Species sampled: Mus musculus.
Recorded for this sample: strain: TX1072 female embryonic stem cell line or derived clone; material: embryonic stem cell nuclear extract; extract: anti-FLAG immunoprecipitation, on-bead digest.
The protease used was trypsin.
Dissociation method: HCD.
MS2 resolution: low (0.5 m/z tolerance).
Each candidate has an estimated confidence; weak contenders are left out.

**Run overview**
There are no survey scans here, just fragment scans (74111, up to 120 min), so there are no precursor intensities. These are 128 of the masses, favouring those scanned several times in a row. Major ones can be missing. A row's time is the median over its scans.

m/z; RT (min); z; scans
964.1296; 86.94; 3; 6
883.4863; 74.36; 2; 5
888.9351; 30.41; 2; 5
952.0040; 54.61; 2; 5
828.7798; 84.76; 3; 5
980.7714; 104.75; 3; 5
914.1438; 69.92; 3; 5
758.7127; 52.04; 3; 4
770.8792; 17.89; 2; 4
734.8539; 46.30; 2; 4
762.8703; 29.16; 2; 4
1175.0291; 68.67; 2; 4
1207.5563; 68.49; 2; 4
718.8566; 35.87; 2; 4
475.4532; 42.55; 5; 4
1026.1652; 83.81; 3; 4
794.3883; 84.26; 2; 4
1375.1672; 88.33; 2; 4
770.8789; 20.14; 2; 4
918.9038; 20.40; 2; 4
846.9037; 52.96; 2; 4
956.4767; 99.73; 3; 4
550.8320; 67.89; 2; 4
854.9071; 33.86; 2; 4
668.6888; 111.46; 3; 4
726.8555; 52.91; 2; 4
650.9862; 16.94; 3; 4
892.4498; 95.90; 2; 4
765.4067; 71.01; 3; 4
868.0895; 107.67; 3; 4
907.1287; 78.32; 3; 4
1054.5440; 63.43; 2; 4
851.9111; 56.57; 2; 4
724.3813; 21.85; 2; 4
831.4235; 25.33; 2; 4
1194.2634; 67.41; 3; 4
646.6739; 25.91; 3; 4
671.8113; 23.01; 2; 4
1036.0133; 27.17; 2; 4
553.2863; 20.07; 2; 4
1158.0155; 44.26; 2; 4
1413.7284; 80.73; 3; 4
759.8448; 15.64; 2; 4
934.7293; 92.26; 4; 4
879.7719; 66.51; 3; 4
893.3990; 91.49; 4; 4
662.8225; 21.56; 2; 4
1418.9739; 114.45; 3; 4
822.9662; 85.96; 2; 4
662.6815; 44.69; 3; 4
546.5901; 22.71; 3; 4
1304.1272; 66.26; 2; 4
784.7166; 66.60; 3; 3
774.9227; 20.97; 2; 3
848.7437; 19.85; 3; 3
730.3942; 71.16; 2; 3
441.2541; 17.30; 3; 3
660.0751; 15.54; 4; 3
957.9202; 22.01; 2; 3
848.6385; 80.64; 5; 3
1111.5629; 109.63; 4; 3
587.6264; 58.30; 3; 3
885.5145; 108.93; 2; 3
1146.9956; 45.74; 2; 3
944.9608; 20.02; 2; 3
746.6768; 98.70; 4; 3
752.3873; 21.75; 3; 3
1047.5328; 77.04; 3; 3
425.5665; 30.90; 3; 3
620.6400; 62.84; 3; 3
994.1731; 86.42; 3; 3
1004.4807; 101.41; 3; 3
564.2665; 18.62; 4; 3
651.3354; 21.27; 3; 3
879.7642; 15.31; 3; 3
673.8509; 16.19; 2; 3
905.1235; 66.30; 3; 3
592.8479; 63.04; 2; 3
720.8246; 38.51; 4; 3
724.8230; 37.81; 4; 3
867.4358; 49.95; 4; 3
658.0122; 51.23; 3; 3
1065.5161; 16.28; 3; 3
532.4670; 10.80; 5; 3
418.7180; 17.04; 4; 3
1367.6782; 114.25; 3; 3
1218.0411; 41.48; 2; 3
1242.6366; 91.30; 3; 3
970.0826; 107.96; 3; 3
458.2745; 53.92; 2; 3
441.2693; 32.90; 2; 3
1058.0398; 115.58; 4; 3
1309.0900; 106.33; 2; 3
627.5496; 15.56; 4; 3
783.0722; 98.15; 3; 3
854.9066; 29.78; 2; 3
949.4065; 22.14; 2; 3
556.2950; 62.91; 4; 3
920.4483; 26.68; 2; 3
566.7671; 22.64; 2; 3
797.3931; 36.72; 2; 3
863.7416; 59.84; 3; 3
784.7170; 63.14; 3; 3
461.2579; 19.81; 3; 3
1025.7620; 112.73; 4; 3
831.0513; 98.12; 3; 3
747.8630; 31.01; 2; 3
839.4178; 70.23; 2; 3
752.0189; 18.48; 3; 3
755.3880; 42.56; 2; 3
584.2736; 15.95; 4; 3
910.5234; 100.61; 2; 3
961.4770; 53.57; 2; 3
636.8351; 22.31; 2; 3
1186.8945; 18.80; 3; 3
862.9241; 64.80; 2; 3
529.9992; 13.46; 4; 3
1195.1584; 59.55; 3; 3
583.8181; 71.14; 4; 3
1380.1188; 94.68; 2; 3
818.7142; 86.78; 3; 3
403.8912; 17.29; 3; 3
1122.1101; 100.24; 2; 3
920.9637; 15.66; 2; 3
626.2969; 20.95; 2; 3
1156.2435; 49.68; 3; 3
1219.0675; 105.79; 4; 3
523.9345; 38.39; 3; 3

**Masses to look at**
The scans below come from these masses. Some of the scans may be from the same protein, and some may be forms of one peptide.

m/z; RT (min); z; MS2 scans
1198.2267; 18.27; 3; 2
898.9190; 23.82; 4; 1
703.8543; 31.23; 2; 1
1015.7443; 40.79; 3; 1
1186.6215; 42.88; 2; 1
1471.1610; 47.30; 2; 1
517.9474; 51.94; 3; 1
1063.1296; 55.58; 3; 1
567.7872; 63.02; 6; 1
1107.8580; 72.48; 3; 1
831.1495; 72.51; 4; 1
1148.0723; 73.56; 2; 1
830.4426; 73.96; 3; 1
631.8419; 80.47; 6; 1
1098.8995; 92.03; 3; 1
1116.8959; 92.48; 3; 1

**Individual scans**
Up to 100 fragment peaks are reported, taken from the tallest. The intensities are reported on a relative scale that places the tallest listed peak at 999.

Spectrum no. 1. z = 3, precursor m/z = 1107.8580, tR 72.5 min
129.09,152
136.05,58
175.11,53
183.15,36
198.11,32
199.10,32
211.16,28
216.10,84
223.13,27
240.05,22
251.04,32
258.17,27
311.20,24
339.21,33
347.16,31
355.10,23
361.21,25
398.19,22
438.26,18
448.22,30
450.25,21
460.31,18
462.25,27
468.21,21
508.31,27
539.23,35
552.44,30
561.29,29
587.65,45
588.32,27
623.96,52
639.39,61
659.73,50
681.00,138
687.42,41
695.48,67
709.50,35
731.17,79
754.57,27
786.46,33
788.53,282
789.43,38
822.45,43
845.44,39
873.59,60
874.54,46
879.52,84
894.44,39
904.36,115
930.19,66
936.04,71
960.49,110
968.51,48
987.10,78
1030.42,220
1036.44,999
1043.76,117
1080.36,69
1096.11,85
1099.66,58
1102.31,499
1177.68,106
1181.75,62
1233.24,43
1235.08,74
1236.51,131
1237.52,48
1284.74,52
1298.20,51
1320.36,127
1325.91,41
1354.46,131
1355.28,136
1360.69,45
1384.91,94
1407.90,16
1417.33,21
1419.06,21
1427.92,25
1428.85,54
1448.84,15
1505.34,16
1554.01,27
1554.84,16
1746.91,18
Peptide call: SKPLQEAVDRGHAADGPENLEFSSFMFWR [99%]
Protein: RNA-binding protein NOB1 (Nob1, Q8BW10)
Explained peaks: y1 = 175.11 | y2 = 361.21 | y3 = 508.31 | y4 = 639.39 | y5 = 786.46 | y7 = 960.49 | y9 = 1236.51 | y13 2+ = 845.44 | y14 = 1746.91 | y20 2+ = 1177.68 | y21 2+ = 1235.08 | y22 2+ = 1284.74 | y23 2+ = 1320.36 | y24 2+ = 1384.91 | y27 3+ = 1036.44 | b2 = 216.10 | b7 = 754.57 | b9 = 968.51 | b13 2+ = 695.48 | b15 2+ = 788.53 | b18 2+ = 930.19 | b19 2+ = 987.10 | b20 2+ = 1043.76 | b2-H2O = 198.11 | y9 M+1 = 1237.52

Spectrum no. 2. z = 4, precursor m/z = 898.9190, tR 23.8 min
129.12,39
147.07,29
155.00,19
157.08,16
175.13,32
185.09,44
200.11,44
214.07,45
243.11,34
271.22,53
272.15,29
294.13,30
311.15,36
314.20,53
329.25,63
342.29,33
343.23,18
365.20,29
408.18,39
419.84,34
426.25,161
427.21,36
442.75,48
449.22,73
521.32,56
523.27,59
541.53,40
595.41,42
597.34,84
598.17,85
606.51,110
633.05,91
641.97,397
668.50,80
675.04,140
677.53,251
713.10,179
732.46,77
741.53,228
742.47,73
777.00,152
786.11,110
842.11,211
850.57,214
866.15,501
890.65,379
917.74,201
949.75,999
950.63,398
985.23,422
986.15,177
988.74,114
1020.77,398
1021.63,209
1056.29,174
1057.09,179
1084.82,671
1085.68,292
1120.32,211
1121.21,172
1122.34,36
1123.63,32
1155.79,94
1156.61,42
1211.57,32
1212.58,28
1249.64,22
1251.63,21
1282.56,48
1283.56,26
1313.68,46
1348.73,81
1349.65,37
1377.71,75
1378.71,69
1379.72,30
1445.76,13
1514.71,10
Peptide call: SSGPPPPSGSSGSEAAAGAAAPASQ(+0.98)HPATGTGAVQTEAM(+15.99)K [70%]; or SSGPPPPSGSSGSEAAAGAAAPASQHPATGTGAVQTEAM(+15.99)K as its M+1 isotope [20%]
Protein: Caprin-1 (Caprin1, Q60865)
Explained peaks (first sequence): y2 = 294.13 | y3 = 365.20 | y5 = 595.41 | y14 = 1377.71 | y15 = 1514.71 | y17 2+ = 866.15 | y20 2+ = 985.23 | y21 2+ = 1020.77 | y23 2+ = 1084.82 | y24 2+ = 1120.32 | b2 = 175.13 | b4 = 329.25 | b5 = 426.25 | b6 = 523.27 | b14 = 1211.57 | b14 2+ = 606.51 | b15 = 1282.56 | b15 2+ = 641.97 | b16 2+ = 677.53 | b17 2+ = 713.10 | b19 2+ = 777.00 | y1-H2O = 129.12 | b2-H2O = 157.08 | b3-H2O = 214.07 | b4-H2O = 311.15 | b5-H2O = 408.18 | b18 2+ or y24-H2O 3+ = 741.53 | b5 M+1 = 427.21 | b14 M+1 = 1212.58 | b15 M+1 = 1283.56 | y14 M+1 = 1378.71

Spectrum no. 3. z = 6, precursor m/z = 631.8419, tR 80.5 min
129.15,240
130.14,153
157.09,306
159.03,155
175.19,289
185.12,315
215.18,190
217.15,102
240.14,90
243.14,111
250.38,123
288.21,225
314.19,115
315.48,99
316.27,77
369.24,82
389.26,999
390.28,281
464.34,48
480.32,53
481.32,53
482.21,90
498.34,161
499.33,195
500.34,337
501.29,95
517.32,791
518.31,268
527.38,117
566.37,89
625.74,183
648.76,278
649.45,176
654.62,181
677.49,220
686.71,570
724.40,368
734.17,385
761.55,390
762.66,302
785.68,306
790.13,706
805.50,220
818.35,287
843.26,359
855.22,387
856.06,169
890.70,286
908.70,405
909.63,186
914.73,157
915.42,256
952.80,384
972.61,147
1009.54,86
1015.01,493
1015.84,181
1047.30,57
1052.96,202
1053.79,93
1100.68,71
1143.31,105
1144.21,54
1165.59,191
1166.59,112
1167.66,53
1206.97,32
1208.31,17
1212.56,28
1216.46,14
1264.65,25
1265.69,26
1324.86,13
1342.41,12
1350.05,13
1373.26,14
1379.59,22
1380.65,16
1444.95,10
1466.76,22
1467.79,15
Peptide call: no peptide assigned

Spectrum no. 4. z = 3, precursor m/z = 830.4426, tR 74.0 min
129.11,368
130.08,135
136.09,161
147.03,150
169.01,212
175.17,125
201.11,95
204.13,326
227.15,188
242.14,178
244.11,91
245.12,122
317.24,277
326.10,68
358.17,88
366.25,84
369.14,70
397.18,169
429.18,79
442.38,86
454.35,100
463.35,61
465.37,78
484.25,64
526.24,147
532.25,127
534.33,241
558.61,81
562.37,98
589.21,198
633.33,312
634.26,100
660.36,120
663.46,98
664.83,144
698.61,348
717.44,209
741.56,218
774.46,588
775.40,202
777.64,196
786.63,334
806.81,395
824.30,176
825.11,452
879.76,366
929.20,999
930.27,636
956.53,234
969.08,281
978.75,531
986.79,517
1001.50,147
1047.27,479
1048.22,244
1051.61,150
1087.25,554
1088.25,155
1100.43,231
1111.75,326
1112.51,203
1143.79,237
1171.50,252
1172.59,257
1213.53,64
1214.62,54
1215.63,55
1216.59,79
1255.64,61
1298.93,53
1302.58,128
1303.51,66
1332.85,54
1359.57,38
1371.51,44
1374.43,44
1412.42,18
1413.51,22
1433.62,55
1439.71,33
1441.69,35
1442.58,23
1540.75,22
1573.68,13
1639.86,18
Peptide call: APVEHVVADAGAFLRDAPLQDIGK [99%]
Protein: RNA-binding protein NOB1 (Nob1, Q8BW10)
Explained peaks: y1 = 147.03 | y2 = 204.13 | y3 = 317.24 | y9 = 956.53 | y15 2+ = 786.63 | y17 2+ = 879.76 | y18 2+ = 929.20 | y19 2+ = 978.75 | y20 2+ = 1047.27 | y20 3+ = 698.61 | y21 2+ = 1111.75 | y21 3+ = 741.56 | y22 3+ = 774.46 | y23 3+ = 806.81 | b2 = 169.01 | b4 = 397.18 | b5 = 534.33 | b6 = 633.33 | b16 2+ = 825.11 | b21 2+ = 1087.25 | b22 2+ = 1143.79 | b23 2+ = 1172.59 | y1-H2O = 129.11 | y15-H2O 2+ = 777.64 | a4 = 369.14 | b6 M+1 = 634.26

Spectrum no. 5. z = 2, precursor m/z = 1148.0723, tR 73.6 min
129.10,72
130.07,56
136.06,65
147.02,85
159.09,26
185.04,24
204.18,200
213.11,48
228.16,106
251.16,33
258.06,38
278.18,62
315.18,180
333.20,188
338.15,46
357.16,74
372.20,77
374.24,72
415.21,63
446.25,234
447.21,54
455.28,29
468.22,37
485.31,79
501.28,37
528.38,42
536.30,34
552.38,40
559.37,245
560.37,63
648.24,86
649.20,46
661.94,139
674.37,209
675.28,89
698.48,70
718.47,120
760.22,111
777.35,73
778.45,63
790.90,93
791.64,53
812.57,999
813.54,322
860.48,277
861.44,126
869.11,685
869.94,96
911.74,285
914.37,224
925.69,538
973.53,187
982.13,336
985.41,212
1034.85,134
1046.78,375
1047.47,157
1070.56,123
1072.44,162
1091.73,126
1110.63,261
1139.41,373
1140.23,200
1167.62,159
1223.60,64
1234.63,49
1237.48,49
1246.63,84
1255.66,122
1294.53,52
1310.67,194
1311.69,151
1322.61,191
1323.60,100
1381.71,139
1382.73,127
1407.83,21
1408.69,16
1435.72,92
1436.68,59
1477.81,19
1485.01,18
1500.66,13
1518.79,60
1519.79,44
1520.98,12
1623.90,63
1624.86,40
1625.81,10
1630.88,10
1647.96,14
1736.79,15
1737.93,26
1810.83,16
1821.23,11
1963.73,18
Peptide call: LNEQYEHASIHLWDLLEGK [99%]
Protein: Caprin-1 (Caprin1, Q60865)
Explained peaks: y1 = 147.02 | y2 = 204.18 | y3 = 333.20 | y4 = 446.25 | y5 = 559.37 | y6 = 674.37 | y7 = 860.48 | y8 = 973.53 | y9 = 1110.63 | y10 = 1223.60 | y11 = 1310.67 | y12 = 1381.71 | y13 = 1518.79 | y17 2+ = 1034.85 | y18 2+ = 1091.73 | b2 = 228.16 | b3 = 357.16 | b4 = 485.31 | b5 = 648.24 | b6 = 777.35 | b7 = 914.37 | b8 = 985.41 | b9 = 1072.44 | b11 = 1322.61 | b11 2+ = 661.94 | b12 = 1435.72 | b12 2+ = 718.47 | b14 = 1736.79 | b14 2+ = 869.11 | b15 2+ = 925.69 | b16 2+ = 982.13 | b17 2+ = 1046.78 | y1-H2O = 129.10 | y3-H2O = 315.18 | y14-NH3 = 1630.88 | b4-NH3 = 468.22 | b10-H2O = 1167.62 | a11 = 1294.53 | b6-NH3 or y13 2+ = 760.22 | precursor-H2O 2+ = 1139.41 | imm Y = 136.06 | imm W = 159.09 | y4 M+1 = 447.21 | y5 M+1 = 560.37 | b5 M+1 = 649.20 | y6 M+1 = 675.28 | y7 M+1 = 861.44 | y11 M+1 = 1311.69 | b11 M+1 = 1323.60 | y12 M+1 = 1382.73 | b12 M+1 = 1436.68 | y13 M+1 = 1519.79

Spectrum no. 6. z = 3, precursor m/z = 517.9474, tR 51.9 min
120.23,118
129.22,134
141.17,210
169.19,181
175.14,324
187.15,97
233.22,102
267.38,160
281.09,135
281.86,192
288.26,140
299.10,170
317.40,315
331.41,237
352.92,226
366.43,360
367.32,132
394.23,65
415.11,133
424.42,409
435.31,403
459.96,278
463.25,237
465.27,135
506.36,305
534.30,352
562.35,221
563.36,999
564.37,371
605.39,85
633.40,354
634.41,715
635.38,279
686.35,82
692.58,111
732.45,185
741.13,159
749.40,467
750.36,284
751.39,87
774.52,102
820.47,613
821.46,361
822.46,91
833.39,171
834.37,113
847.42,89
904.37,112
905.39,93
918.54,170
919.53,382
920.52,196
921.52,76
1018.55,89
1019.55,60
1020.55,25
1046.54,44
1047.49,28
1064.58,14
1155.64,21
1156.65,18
Relative to scan 4, the neutral mass is about 937.49 Da lighter. The peaks in common include scan 4's b2, b5 and b6.
Peptide call: APVEHVVADAGAFLR [99%]
Protein: RNA-binding protein NOB1 (Nob1, Q8BW10)
Explained peaks: y1 = 175.14 | y2 = 288.26 | y3 = 435.31 | y4 = 506.36 | y5 = 563.36 | y6 = 634.41 | y7 = 749.40 | y8 = 820.47 | y9 = 919.53 | y10 = 1018.55 | y11 = 1155.64 | y13 2+ = 692.58 | y14 2+ = 741.13 | b2 = 169.19 | b5 = 534.30 | b6 = 633.40 | b6 2+ = 317.40 | b7 = 732.45 | b9 = 918.54 | b9 2+ = 459.96 | b11 = 1046.54 | a2 = 141.17 | a6 = 605.39 | imm F = 120.23 | y5 M+1 = 564.37 | y6 M+1 = 635.38 | y7 M+1 = 750.36 | y8 M+1 = 821.46 | y9 M+1 = 920.52 | y10 M+1 = 1019.55 | b11 M+1 = 1047.49 | y11 M+1 = 1156.65

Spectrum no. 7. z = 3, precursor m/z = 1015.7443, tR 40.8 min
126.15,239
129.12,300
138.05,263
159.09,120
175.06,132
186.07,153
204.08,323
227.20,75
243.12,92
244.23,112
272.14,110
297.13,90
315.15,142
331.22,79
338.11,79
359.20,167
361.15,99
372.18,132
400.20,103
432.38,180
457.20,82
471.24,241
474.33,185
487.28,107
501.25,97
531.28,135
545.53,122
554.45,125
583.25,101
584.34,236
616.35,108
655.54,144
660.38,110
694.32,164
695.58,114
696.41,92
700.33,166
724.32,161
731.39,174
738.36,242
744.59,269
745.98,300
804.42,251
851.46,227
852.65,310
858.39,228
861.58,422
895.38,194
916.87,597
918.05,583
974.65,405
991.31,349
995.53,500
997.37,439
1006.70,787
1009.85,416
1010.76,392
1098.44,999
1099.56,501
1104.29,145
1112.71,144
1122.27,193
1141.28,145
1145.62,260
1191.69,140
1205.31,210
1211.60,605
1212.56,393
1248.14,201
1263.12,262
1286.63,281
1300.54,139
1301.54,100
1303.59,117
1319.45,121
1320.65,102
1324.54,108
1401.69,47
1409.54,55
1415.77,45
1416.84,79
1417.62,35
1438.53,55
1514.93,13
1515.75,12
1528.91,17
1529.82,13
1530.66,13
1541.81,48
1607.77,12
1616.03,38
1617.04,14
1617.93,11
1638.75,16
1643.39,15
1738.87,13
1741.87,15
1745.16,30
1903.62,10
Peptide call: KDKEDDGGEDDDANCNLICGDEYGPETK [99%]
Protein: ATP-dependent RNA helicase A (Dhx9, O70133)
Explained peaks: y4 = 474.33 | y5 = 531.28 | y6 = 694.32 | y9 = 995.53 | y10 = 1098.44 | y11 = 1211.60 | y12 = 1324.54 | y13 = 1438.53 | y14 = 1541.81 | y26 2+ = 1401.69 | b2 = 244.23 | b3 = 372.18 | b4 = 501.25 | b5 = 616.35 | b6 = 731.39 | b10 2+ = 545.53 | b12 = 1319.45 | b12 2+ = 660.38 | b15 = 1607.77 | b15 2+ = 804.42 | b16 2+ = 861.58 | b24 2+ = 1286.63 | b24 3+ = 858.39 | y1-H2O = 129.12 | y3-H2O = 359.20 | y4-NH3 = 457.20 | b2-NH3 = 227.20 | b18 2+ or b9 = 974.65 | precursor-H2O 3+ = 1009.85 | y10 M+1 = 1099.56 | y11 M+1 = 1212.56 | b12 M+1 = 1320.65

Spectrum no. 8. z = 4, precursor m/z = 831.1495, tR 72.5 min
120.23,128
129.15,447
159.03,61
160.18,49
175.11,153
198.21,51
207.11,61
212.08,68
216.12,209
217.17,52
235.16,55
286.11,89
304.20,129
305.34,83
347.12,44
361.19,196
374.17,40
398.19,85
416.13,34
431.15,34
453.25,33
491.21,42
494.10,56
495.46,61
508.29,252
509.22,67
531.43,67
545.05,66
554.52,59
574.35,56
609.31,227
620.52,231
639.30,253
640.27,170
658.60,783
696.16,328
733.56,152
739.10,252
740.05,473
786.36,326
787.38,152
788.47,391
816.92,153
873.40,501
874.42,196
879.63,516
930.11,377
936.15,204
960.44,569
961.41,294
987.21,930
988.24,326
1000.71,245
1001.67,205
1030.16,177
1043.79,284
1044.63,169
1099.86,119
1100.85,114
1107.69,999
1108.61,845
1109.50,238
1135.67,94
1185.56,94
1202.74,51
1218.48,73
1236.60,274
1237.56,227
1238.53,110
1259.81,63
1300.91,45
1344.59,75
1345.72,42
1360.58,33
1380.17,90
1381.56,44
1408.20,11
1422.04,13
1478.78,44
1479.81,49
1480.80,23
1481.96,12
The same neutral mass as scan 1, at another charge and at about the same time. Shared peaks include scan 1's b20 2+, y1, y2, y3, y4, y5, y7 and y9.
Peptide call: SKPLQEAVDRGHAADGPENLEFSSFMFWR [99%]
Protein: RNA-binding protein NOB1 (Nob1, Q8BW10)
Explained peaks: y1 = 175.11 | y2 = 361.19 | y3 = 508.29 | y4 = 639.30 | y5 = 786.36 | y6 = 873.40 | y7 = 960.44 | y9 = 1236.60 | b2 = 216.12 | b15 2+ = 788.47 | b16 2+ = 816.92 | b18 2+ = 930.11 | b18 3+ = 620.52 | b19 2+ = 987.21 | b19 3+ = 658.60 | b20 2+ = 1043.79 | b20 3+ = 696.16 | b21 3+ = 739.10 | y3-NH3 = 491.21 | y9-H2O = 1218.48 | b2-H2O = 198.21 | y19 2+ or b21-NH3 2+ = 1099.86 | y8 or b21 2+ = 1107.69 | imm F = 120.23 | imm W = 159.03 | y3 M+1 = 509.22 | y5 M+1 = 787.38 | y6 M+1 = 874.42 | y7 M+1 = 961.41 | y9 M+1 = 1237.56

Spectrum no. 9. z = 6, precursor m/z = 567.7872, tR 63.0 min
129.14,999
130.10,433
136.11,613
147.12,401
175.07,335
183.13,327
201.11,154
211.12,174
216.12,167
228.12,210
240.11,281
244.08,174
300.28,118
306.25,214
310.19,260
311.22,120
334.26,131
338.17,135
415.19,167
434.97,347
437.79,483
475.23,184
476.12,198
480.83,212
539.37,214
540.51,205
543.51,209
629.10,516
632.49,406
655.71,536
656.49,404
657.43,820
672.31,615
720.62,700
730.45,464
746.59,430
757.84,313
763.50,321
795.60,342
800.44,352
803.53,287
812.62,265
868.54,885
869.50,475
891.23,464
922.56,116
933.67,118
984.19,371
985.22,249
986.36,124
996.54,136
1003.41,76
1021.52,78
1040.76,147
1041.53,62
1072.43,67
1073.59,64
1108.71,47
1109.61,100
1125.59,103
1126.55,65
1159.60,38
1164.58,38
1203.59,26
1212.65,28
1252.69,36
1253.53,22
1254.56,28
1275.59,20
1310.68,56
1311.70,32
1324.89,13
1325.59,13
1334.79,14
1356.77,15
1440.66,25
Relative to scan 5, the neutral mass is about 1106.55 Da heavier. Shared peaks include scan 5's b2, b9 and y1. Shifted by that mass: that scan's y2 to 1310.68 (y12 here).
Peptide call: LNEQYEHASIHLWDLLEGKEKPVCGTTYK [99%]
Protein: Caprin-1 (Caprin1, Q60865)
Explained peaks: y1 = 147.12 | y2 = 310.19 | y6 = 672.31 | y8 = 868.54 | y8 2+ = 434.97 | y9 = 996.54 | y10 = 1125.59 | y12 = 1310.68 | y13 2+ = 720.62 | y16 2+ = 891.23 | y17 2+ = 984.19 | y18 2+ = 1040.76 | b2 = 228.12 | b9 = 1072.43 | b20 2+ = 1203.59 | y1-H2O = 129.14 | b2-NH3 = 211.12 | imm Y = 136.11 | y8 M+1 = 869.50 | y10 M+1 = 1126.55 | y12 M+1 = 1311.70

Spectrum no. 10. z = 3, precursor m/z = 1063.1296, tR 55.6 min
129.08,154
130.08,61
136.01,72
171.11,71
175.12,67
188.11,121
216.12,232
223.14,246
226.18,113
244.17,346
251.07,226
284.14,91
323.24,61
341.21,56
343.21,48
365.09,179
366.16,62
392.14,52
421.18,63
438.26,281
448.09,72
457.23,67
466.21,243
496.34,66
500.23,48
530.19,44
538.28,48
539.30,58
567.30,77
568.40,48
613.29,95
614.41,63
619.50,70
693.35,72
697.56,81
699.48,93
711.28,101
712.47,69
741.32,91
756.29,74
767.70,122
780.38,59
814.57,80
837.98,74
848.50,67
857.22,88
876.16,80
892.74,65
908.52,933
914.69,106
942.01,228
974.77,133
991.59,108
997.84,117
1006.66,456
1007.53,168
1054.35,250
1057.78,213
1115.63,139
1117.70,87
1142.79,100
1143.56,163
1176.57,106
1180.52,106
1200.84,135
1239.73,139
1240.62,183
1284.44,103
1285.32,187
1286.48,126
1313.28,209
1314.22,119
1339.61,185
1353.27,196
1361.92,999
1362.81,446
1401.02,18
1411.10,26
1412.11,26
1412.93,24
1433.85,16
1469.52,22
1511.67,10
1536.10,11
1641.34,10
Peptide call: SYNTPGPADSWPTSDEEDYNFDNKNVPK [99%]
Protein: Ankyrin repeat domain-containing protein 26 (Ankrd26, Q811D2)
Explained peaks: y2 = 244.17 | y3 = 343.21 | y4 = 457.23 | y6 = 699.48 | y9 2+ = 538.28 | y17 2+ = 1006.66 | y19 2+ = 1142.79 | y20 2+ = 1200.84 | y22 2+ = 1284.44 | y23 2+ = 1313.28 | y24 2+ = 1361.92 | y24 3+ = 908.52 | y25 2+ = 1412.11 | y25 3+ = 942.01 | b2 = 251.07 | b3 = 365.09 | b4 = 466.21 | b11 = 1176.57 | y1-H2O = 129.08 | y2-H2O = 226.18 | y5-H2O = 567.30 | b4-H2O = 448.09 | a2 = 223.14 | imm Y = 136.01 | b3 M+1 = 366.16

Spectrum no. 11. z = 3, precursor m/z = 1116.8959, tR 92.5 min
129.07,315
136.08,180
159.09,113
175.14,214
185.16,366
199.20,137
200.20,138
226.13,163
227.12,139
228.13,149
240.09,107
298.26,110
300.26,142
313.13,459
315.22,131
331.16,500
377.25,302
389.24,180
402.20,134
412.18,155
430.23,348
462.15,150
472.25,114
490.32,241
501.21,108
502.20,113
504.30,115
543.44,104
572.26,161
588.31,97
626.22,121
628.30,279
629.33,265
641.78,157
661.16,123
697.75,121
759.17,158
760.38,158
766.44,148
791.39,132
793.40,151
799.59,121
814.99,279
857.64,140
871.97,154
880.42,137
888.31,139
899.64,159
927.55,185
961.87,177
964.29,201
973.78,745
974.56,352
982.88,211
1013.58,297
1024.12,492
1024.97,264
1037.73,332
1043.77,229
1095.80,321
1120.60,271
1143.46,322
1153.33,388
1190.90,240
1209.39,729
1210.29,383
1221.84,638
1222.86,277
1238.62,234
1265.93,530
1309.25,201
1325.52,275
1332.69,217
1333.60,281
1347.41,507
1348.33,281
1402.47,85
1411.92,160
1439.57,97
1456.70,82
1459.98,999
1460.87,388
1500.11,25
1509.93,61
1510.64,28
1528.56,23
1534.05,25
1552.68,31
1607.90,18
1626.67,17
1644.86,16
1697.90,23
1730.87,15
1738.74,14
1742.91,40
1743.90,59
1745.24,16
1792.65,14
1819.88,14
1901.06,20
Peptide call: TTQVPQYILDDFIQNDRAAECN(+0.98)IVVTQPR [35%]; or TTQVPQYILDDFIQNDRAAECNIVVTQ(+0.98)PR [35%]; or TTQVPQYILDDFIQ(+0.98)NDRAAECNIVVTQPR [5%]
The doubt is over which residue is modified.
Protein: ATP-dependent RNA helicase A (Dhx9, O70133), if the peptide is right
Explained peaks (first sequence): y1 = 175.14 | y4 = 501.21 | y8 = 927.55 | y17 2+ = 964.29 | y18 2+ = 1037.73 | y20 2+ = 1153.33 | y21 2+ = 1209.39 | y22 2+ = 1265.93 | y23 2+ = 1347.41 | y24 2+ = 1411.92 | y25 2+ = 1459.98 | y25 3+ = 973.78 | y26 2+ = 1509.93 | b3 = 331.16 | b4 = 430.23 | b23 2+ = 1325.52 | y9-NH3 = 1013.58 | b2-H2O = 185.16 | b3-H2O = 313.13 | b4-H2O = 412.18 | a4 = 402.20 | y19 2+ or b19 2+ = 1095.80 | imm Y = 136.08

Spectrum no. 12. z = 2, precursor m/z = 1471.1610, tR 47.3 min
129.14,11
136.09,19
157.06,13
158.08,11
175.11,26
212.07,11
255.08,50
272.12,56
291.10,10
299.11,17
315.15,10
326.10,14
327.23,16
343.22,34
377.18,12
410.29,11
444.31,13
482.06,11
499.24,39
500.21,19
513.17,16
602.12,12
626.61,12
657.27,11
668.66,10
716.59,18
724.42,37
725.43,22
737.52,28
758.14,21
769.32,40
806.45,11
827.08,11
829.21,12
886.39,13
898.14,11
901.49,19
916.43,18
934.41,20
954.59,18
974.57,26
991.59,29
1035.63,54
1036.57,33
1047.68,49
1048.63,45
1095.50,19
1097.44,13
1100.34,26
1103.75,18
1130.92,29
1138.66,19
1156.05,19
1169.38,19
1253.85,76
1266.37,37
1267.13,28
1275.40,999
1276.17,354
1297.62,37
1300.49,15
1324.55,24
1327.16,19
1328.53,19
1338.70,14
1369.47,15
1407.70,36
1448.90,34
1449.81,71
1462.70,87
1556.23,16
Peptide call: GGYDGYRPSFSNTPNSGYSQSQFTAPR [90%]
Protein: Caprin-1 (Caprin1, Q60865)
Explained peaks: y1 = 175.11 | y2 = 272.12 | y3 = 343.22 | y8 = 934.41 | y23 2+ = 1275.40 | b7 = 769.32 | b10 = 1100.34 | y2-NH3 = 255.08

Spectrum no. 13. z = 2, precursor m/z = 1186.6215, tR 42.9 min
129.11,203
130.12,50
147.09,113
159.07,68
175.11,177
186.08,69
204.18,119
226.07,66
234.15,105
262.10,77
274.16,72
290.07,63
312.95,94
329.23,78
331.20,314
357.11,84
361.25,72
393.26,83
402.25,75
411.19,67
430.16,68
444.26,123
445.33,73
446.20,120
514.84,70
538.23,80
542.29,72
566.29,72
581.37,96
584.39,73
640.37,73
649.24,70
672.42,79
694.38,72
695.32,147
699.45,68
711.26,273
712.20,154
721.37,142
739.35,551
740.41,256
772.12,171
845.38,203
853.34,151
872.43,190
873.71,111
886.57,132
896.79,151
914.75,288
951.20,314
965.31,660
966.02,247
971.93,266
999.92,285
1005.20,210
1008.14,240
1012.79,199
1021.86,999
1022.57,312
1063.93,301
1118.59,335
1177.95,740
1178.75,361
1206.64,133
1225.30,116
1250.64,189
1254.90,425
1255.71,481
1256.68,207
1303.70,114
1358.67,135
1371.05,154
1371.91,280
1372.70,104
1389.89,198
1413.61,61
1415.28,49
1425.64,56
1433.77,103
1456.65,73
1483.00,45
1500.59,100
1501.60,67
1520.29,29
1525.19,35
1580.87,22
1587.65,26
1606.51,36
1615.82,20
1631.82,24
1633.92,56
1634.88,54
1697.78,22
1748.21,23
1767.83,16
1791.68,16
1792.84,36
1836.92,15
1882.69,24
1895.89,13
Peptide call: VSSSIQHPETALHISGFHLPSK [99%]
Protein: RNA-binding protein NOB1 (Nob1, Q8BW10)
Explained peaks: y1 = 147.09 | y2 = 234.15 | y3 = 331.20 | y4 = 444.26 | y5 = 581.37 | y8 = 872.43 | y15 = 1633.92 | b3 = 274.16 | b4 = 361.25 | b7 = 739.35 | b9 = 965.31 | b12 = 1250.64 | b13 2+ = 694.38 | b14 = 1500.59 | b15 = 1587.65 | b19 2+ = 1021.86 | y1-H2O = 129.11 | y13-H2O = 1389.89 | y13-H2O 2+ = 695.32 | y15-H2O = 1615.82 | b6-H2O = 584.39 | b7-H2O = 721.37 | a2 = 159.07 | a5 = 446.20 | a7 or y6-NH3 = 711.26 | precursor-H2O 2+ = 1177.95 | b7 M+1 = 740.41 | b14 M+1 = 1501.60 | y15 M+1 = 1634.88

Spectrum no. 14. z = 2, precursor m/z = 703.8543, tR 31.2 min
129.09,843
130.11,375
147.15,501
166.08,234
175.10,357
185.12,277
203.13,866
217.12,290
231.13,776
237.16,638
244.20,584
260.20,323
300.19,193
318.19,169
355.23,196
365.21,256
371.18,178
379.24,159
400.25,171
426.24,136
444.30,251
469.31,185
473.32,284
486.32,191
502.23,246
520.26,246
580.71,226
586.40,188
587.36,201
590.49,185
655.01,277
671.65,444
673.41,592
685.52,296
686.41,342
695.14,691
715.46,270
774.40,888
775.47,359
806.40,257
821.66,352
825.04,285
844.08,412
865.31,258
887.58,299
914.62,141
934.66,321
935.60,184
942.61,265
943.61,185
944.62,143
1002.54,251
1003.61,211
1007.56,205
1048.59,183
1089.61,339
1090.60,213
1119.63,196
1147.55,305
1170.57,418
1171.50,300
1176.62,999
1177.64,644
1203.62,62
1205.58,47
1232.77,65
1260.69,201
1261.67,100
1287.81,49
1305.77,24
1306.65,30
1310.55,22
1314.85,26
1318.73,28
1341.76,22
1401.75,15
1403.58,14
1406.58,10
Peptide call: TESSDITSLTQPK [99%]
Protein: Protein TALPID3 (Talpid3, E9PV87)
Explained peaks: y1 = 147.15 | y2 = 244.20 | y4 = 473.32 | y5 = 586.40 | y6 = 673.41 | y7 = 774.40 | y8 = 887.58 | y8 2+ = 444.30 | y9 = 1002.54 | y10 = 1089.61 | y11 = 1176.62 | y12 = 1305.77 | b2 = 231.13 | b3 = 318.19 | b5 = 520.26 | b12 = 1260.69 | y1-H2O = 129.09 | y3-NH3 = 355.23 | y12-H2O = 1287.81 | b3-H2O = 300.19 | b5-H2O = 502.23 | a2 = 203.13 | a10 = 1007.56 | a12 = 1232.77 | precursor-H2O 2+ = 695.14 | y7 M+1 = 775.47 | y10 M+1 = 1090.60 | y11 M+1 = 1177.64 | b12 M+1 = 1261.67

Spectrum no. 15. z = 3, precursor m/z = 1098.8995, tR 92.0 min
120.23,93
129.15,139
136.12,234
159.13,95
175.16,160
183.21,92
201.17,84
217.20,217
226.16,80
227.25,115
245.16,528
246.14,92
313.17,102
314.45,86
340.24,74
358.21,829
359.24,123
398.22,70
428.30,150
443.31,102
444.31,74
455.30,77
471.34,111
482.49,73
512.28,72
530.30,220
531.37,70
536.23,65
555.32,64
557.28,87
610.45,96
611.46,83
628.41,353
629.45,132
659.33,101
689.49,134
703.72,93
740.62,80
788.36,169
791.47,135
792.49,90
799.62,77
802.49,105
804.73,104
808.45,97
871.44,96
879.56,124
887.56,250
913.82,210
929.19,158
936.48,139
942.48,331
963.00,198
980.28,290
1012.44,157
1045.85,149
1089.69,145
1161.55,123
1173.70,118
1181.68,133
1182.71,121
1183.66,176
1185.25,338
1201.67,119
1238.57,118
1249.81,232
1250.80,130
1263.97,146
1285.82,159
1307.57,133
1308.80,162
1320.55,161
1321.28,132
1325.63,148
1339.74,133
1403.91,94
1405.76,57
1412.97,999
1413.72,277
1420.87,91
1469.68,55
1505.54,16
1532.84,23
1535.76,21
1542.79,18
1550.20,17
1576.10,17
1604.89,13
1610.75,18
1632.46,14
Peptide call: MLLLPSAAEGQGTAITHALTSASSVCQVEPVGR [90%]
Protein: DnaJ homolog subfamily C member 2 (Dnajc2, P54103)
Explained peaks: y1 = 175.16 | y4 = 428.30 | y5 = 557.28 | y8 = 887.56 | y15 = 1532.84 | y16 2+ = 802.49 | y24 2+ = 1185.25 | y25 2+ = 1249.81 | y29 2+ = 1412.97 | y29 3+ = 942.48 | y30 2+ = 1469.68 | b2 = 245.16 | b3 = 358.21 | b4 = 471.34 | y3-H2O = 313.17 | y29-H2O 2+ = 1403.91 | b3-H2O = 340.24 | a2 = 217.20 | a4 = 443.31 | b20-H2O 2+ or y30 3+ = 980.28 | y27 2+ or b27 2+ = 1320.55 | b3 M+1 = 359.24

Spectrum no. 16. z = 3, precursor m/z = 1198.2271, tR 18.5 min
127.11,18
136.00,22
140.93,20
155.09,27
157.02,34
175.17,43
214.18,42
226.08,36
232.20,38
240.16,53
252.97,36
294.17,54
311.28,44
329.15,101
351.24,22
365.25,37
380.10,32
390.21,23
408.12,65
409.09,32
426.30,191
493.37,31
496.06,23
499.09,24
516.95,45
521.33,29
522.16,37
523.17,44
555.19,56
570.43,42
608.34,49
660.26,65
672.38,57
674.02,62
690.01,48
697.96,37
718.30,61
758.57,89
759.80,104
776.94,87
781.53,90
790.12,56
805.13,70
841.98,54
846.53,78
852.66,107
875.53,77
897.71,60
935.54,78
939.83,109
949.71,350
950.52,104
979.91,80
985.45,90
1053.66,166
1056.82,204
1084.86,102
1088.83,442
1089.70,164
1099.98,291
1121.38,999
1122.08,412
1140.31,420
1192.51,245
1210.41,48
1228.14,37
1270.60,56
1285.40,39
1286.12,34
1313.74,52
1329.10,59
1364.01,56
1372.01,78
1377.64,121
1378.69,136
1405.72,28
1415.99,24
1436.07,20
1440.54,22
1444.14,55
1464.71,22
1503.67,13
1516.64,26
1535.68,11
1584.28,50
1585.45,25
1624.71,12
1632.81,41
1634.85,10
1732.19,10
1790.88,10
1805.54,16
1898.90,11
Peptide call: SSGPPPPSGSSGSEAAAGAAAPASQHPATGTGAVQ(+0.98)TEAM(+15.99)K [35%]; or SSGPPPPSGSSGSEAAAGAAAPASQ(+0.98)HPATGTGAVQTEAM(+15.99)K [10%]
The doubt is over which residue is modified.
Protein: Caprin-1 (Caprin1, Q60865), if the peptide is right
Explained peaks (first sequence): y2 = 294.17 | y3 = 365.25 | y12 = 1210.41 | y14 = 1378.69 | y14 2+ = 690.01 | y15 2+ = 758.57 | y19 = 1898.90 | y19 2+ = 949.71 | y20 2+ = 985.45 | y23 2+ = 1084.86 | y30 2+ = 1372.01 | y35 2+ = 1584.28 | y36 2+ = 1632.81 | y36 3+ = 1088.83 | y37 3+ = 1121.38 | y38 3+ = 1140.31 | b2 = 175.17 | b3 = 232.20 | b4 = 329.15 | b5 = 426.30 | b6 = 523.17 | b19 2+ = 776.94 | b2-H2O = 157.02 | b3-H2O = 214.18 | b5-H2O = 408.12 | y22 2+ or y35 3+ = 1056.82

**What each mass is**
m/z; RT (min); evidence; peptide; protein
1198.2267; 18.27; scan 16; SSGPPPPSGSSGSEAAAGAAAPASQHPATGTGAVQ(+0.98)TEAM(+15.99)K (only a guess); Caprin1, if the peptide is right
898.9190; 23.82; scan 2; SSGPPPPSGSSGSEAAAGAAAPASQ(+0.98)HPATGTGAVQTEAM(+15.99)K (modification uncertain); Caprin1
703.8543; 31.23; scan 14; TESSDITSLTQPK; Talpid3
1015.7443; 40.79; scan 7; KDKEDDGGEDDDANCNLICGDEYGPETK; Dhx9
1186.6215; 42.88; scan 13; VSSSIQHPETALHISGFHLPSK; Nob1
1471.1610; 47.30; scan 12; GGYDGYRPSFSNTPNSGYSQSQFTAPR; Caprin1
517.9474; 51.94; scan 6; APVEHVVADAGAFLR; Nob1
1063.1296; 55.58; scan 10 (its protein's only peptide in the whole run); SYNTPGPADSWPTSDEEDYNFDNKNVPK; Ankrd26 (rests on one peptide)
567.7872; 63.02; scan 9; LNEQYEHASIHLWDLLEGKEKPVCGTTYK; Caprin1
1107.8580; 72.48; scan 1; SKPLQEAVDRGHAADGPENLEFSSFMFWR; Nob1
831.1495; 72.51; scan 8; SKPLQEAVDRGHAADGPENLEFSSFMFWR; Nob1
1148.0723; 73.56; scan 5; LNEQYEHASIHLWDLLEGK; Caprin1
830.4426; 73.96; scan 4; APVEHVVADAGAFLRDAPLQDIGK; Nob1
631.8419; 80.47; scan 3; unassigned; -
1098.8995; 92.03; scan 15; MLLLPSAAEGQGTAITHALTSASSVCQVEPVGR; Dnajc2
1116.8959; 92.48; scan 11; TTQVPQYILDDFIQNDRAAECN(+0.98)IVVTQPR (only a guess); Dhx9, if the peptide is right

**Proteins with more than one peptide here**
- Scans 1, 4, 6, 8 and 13: 4 peptides of RNA-binding protein NOB1 (Nob1, Q8BW10). These scans cover residues 2-25 and 112-162 of its 403 residues.
- Scans 2, 5, 9 and 12: 4 peptides of Caprin-1 (Caprin1, Q60865). These scans cover residues 14-53, 201-229 and 632-658 of its 707 residues. Scan 16 may belong here too.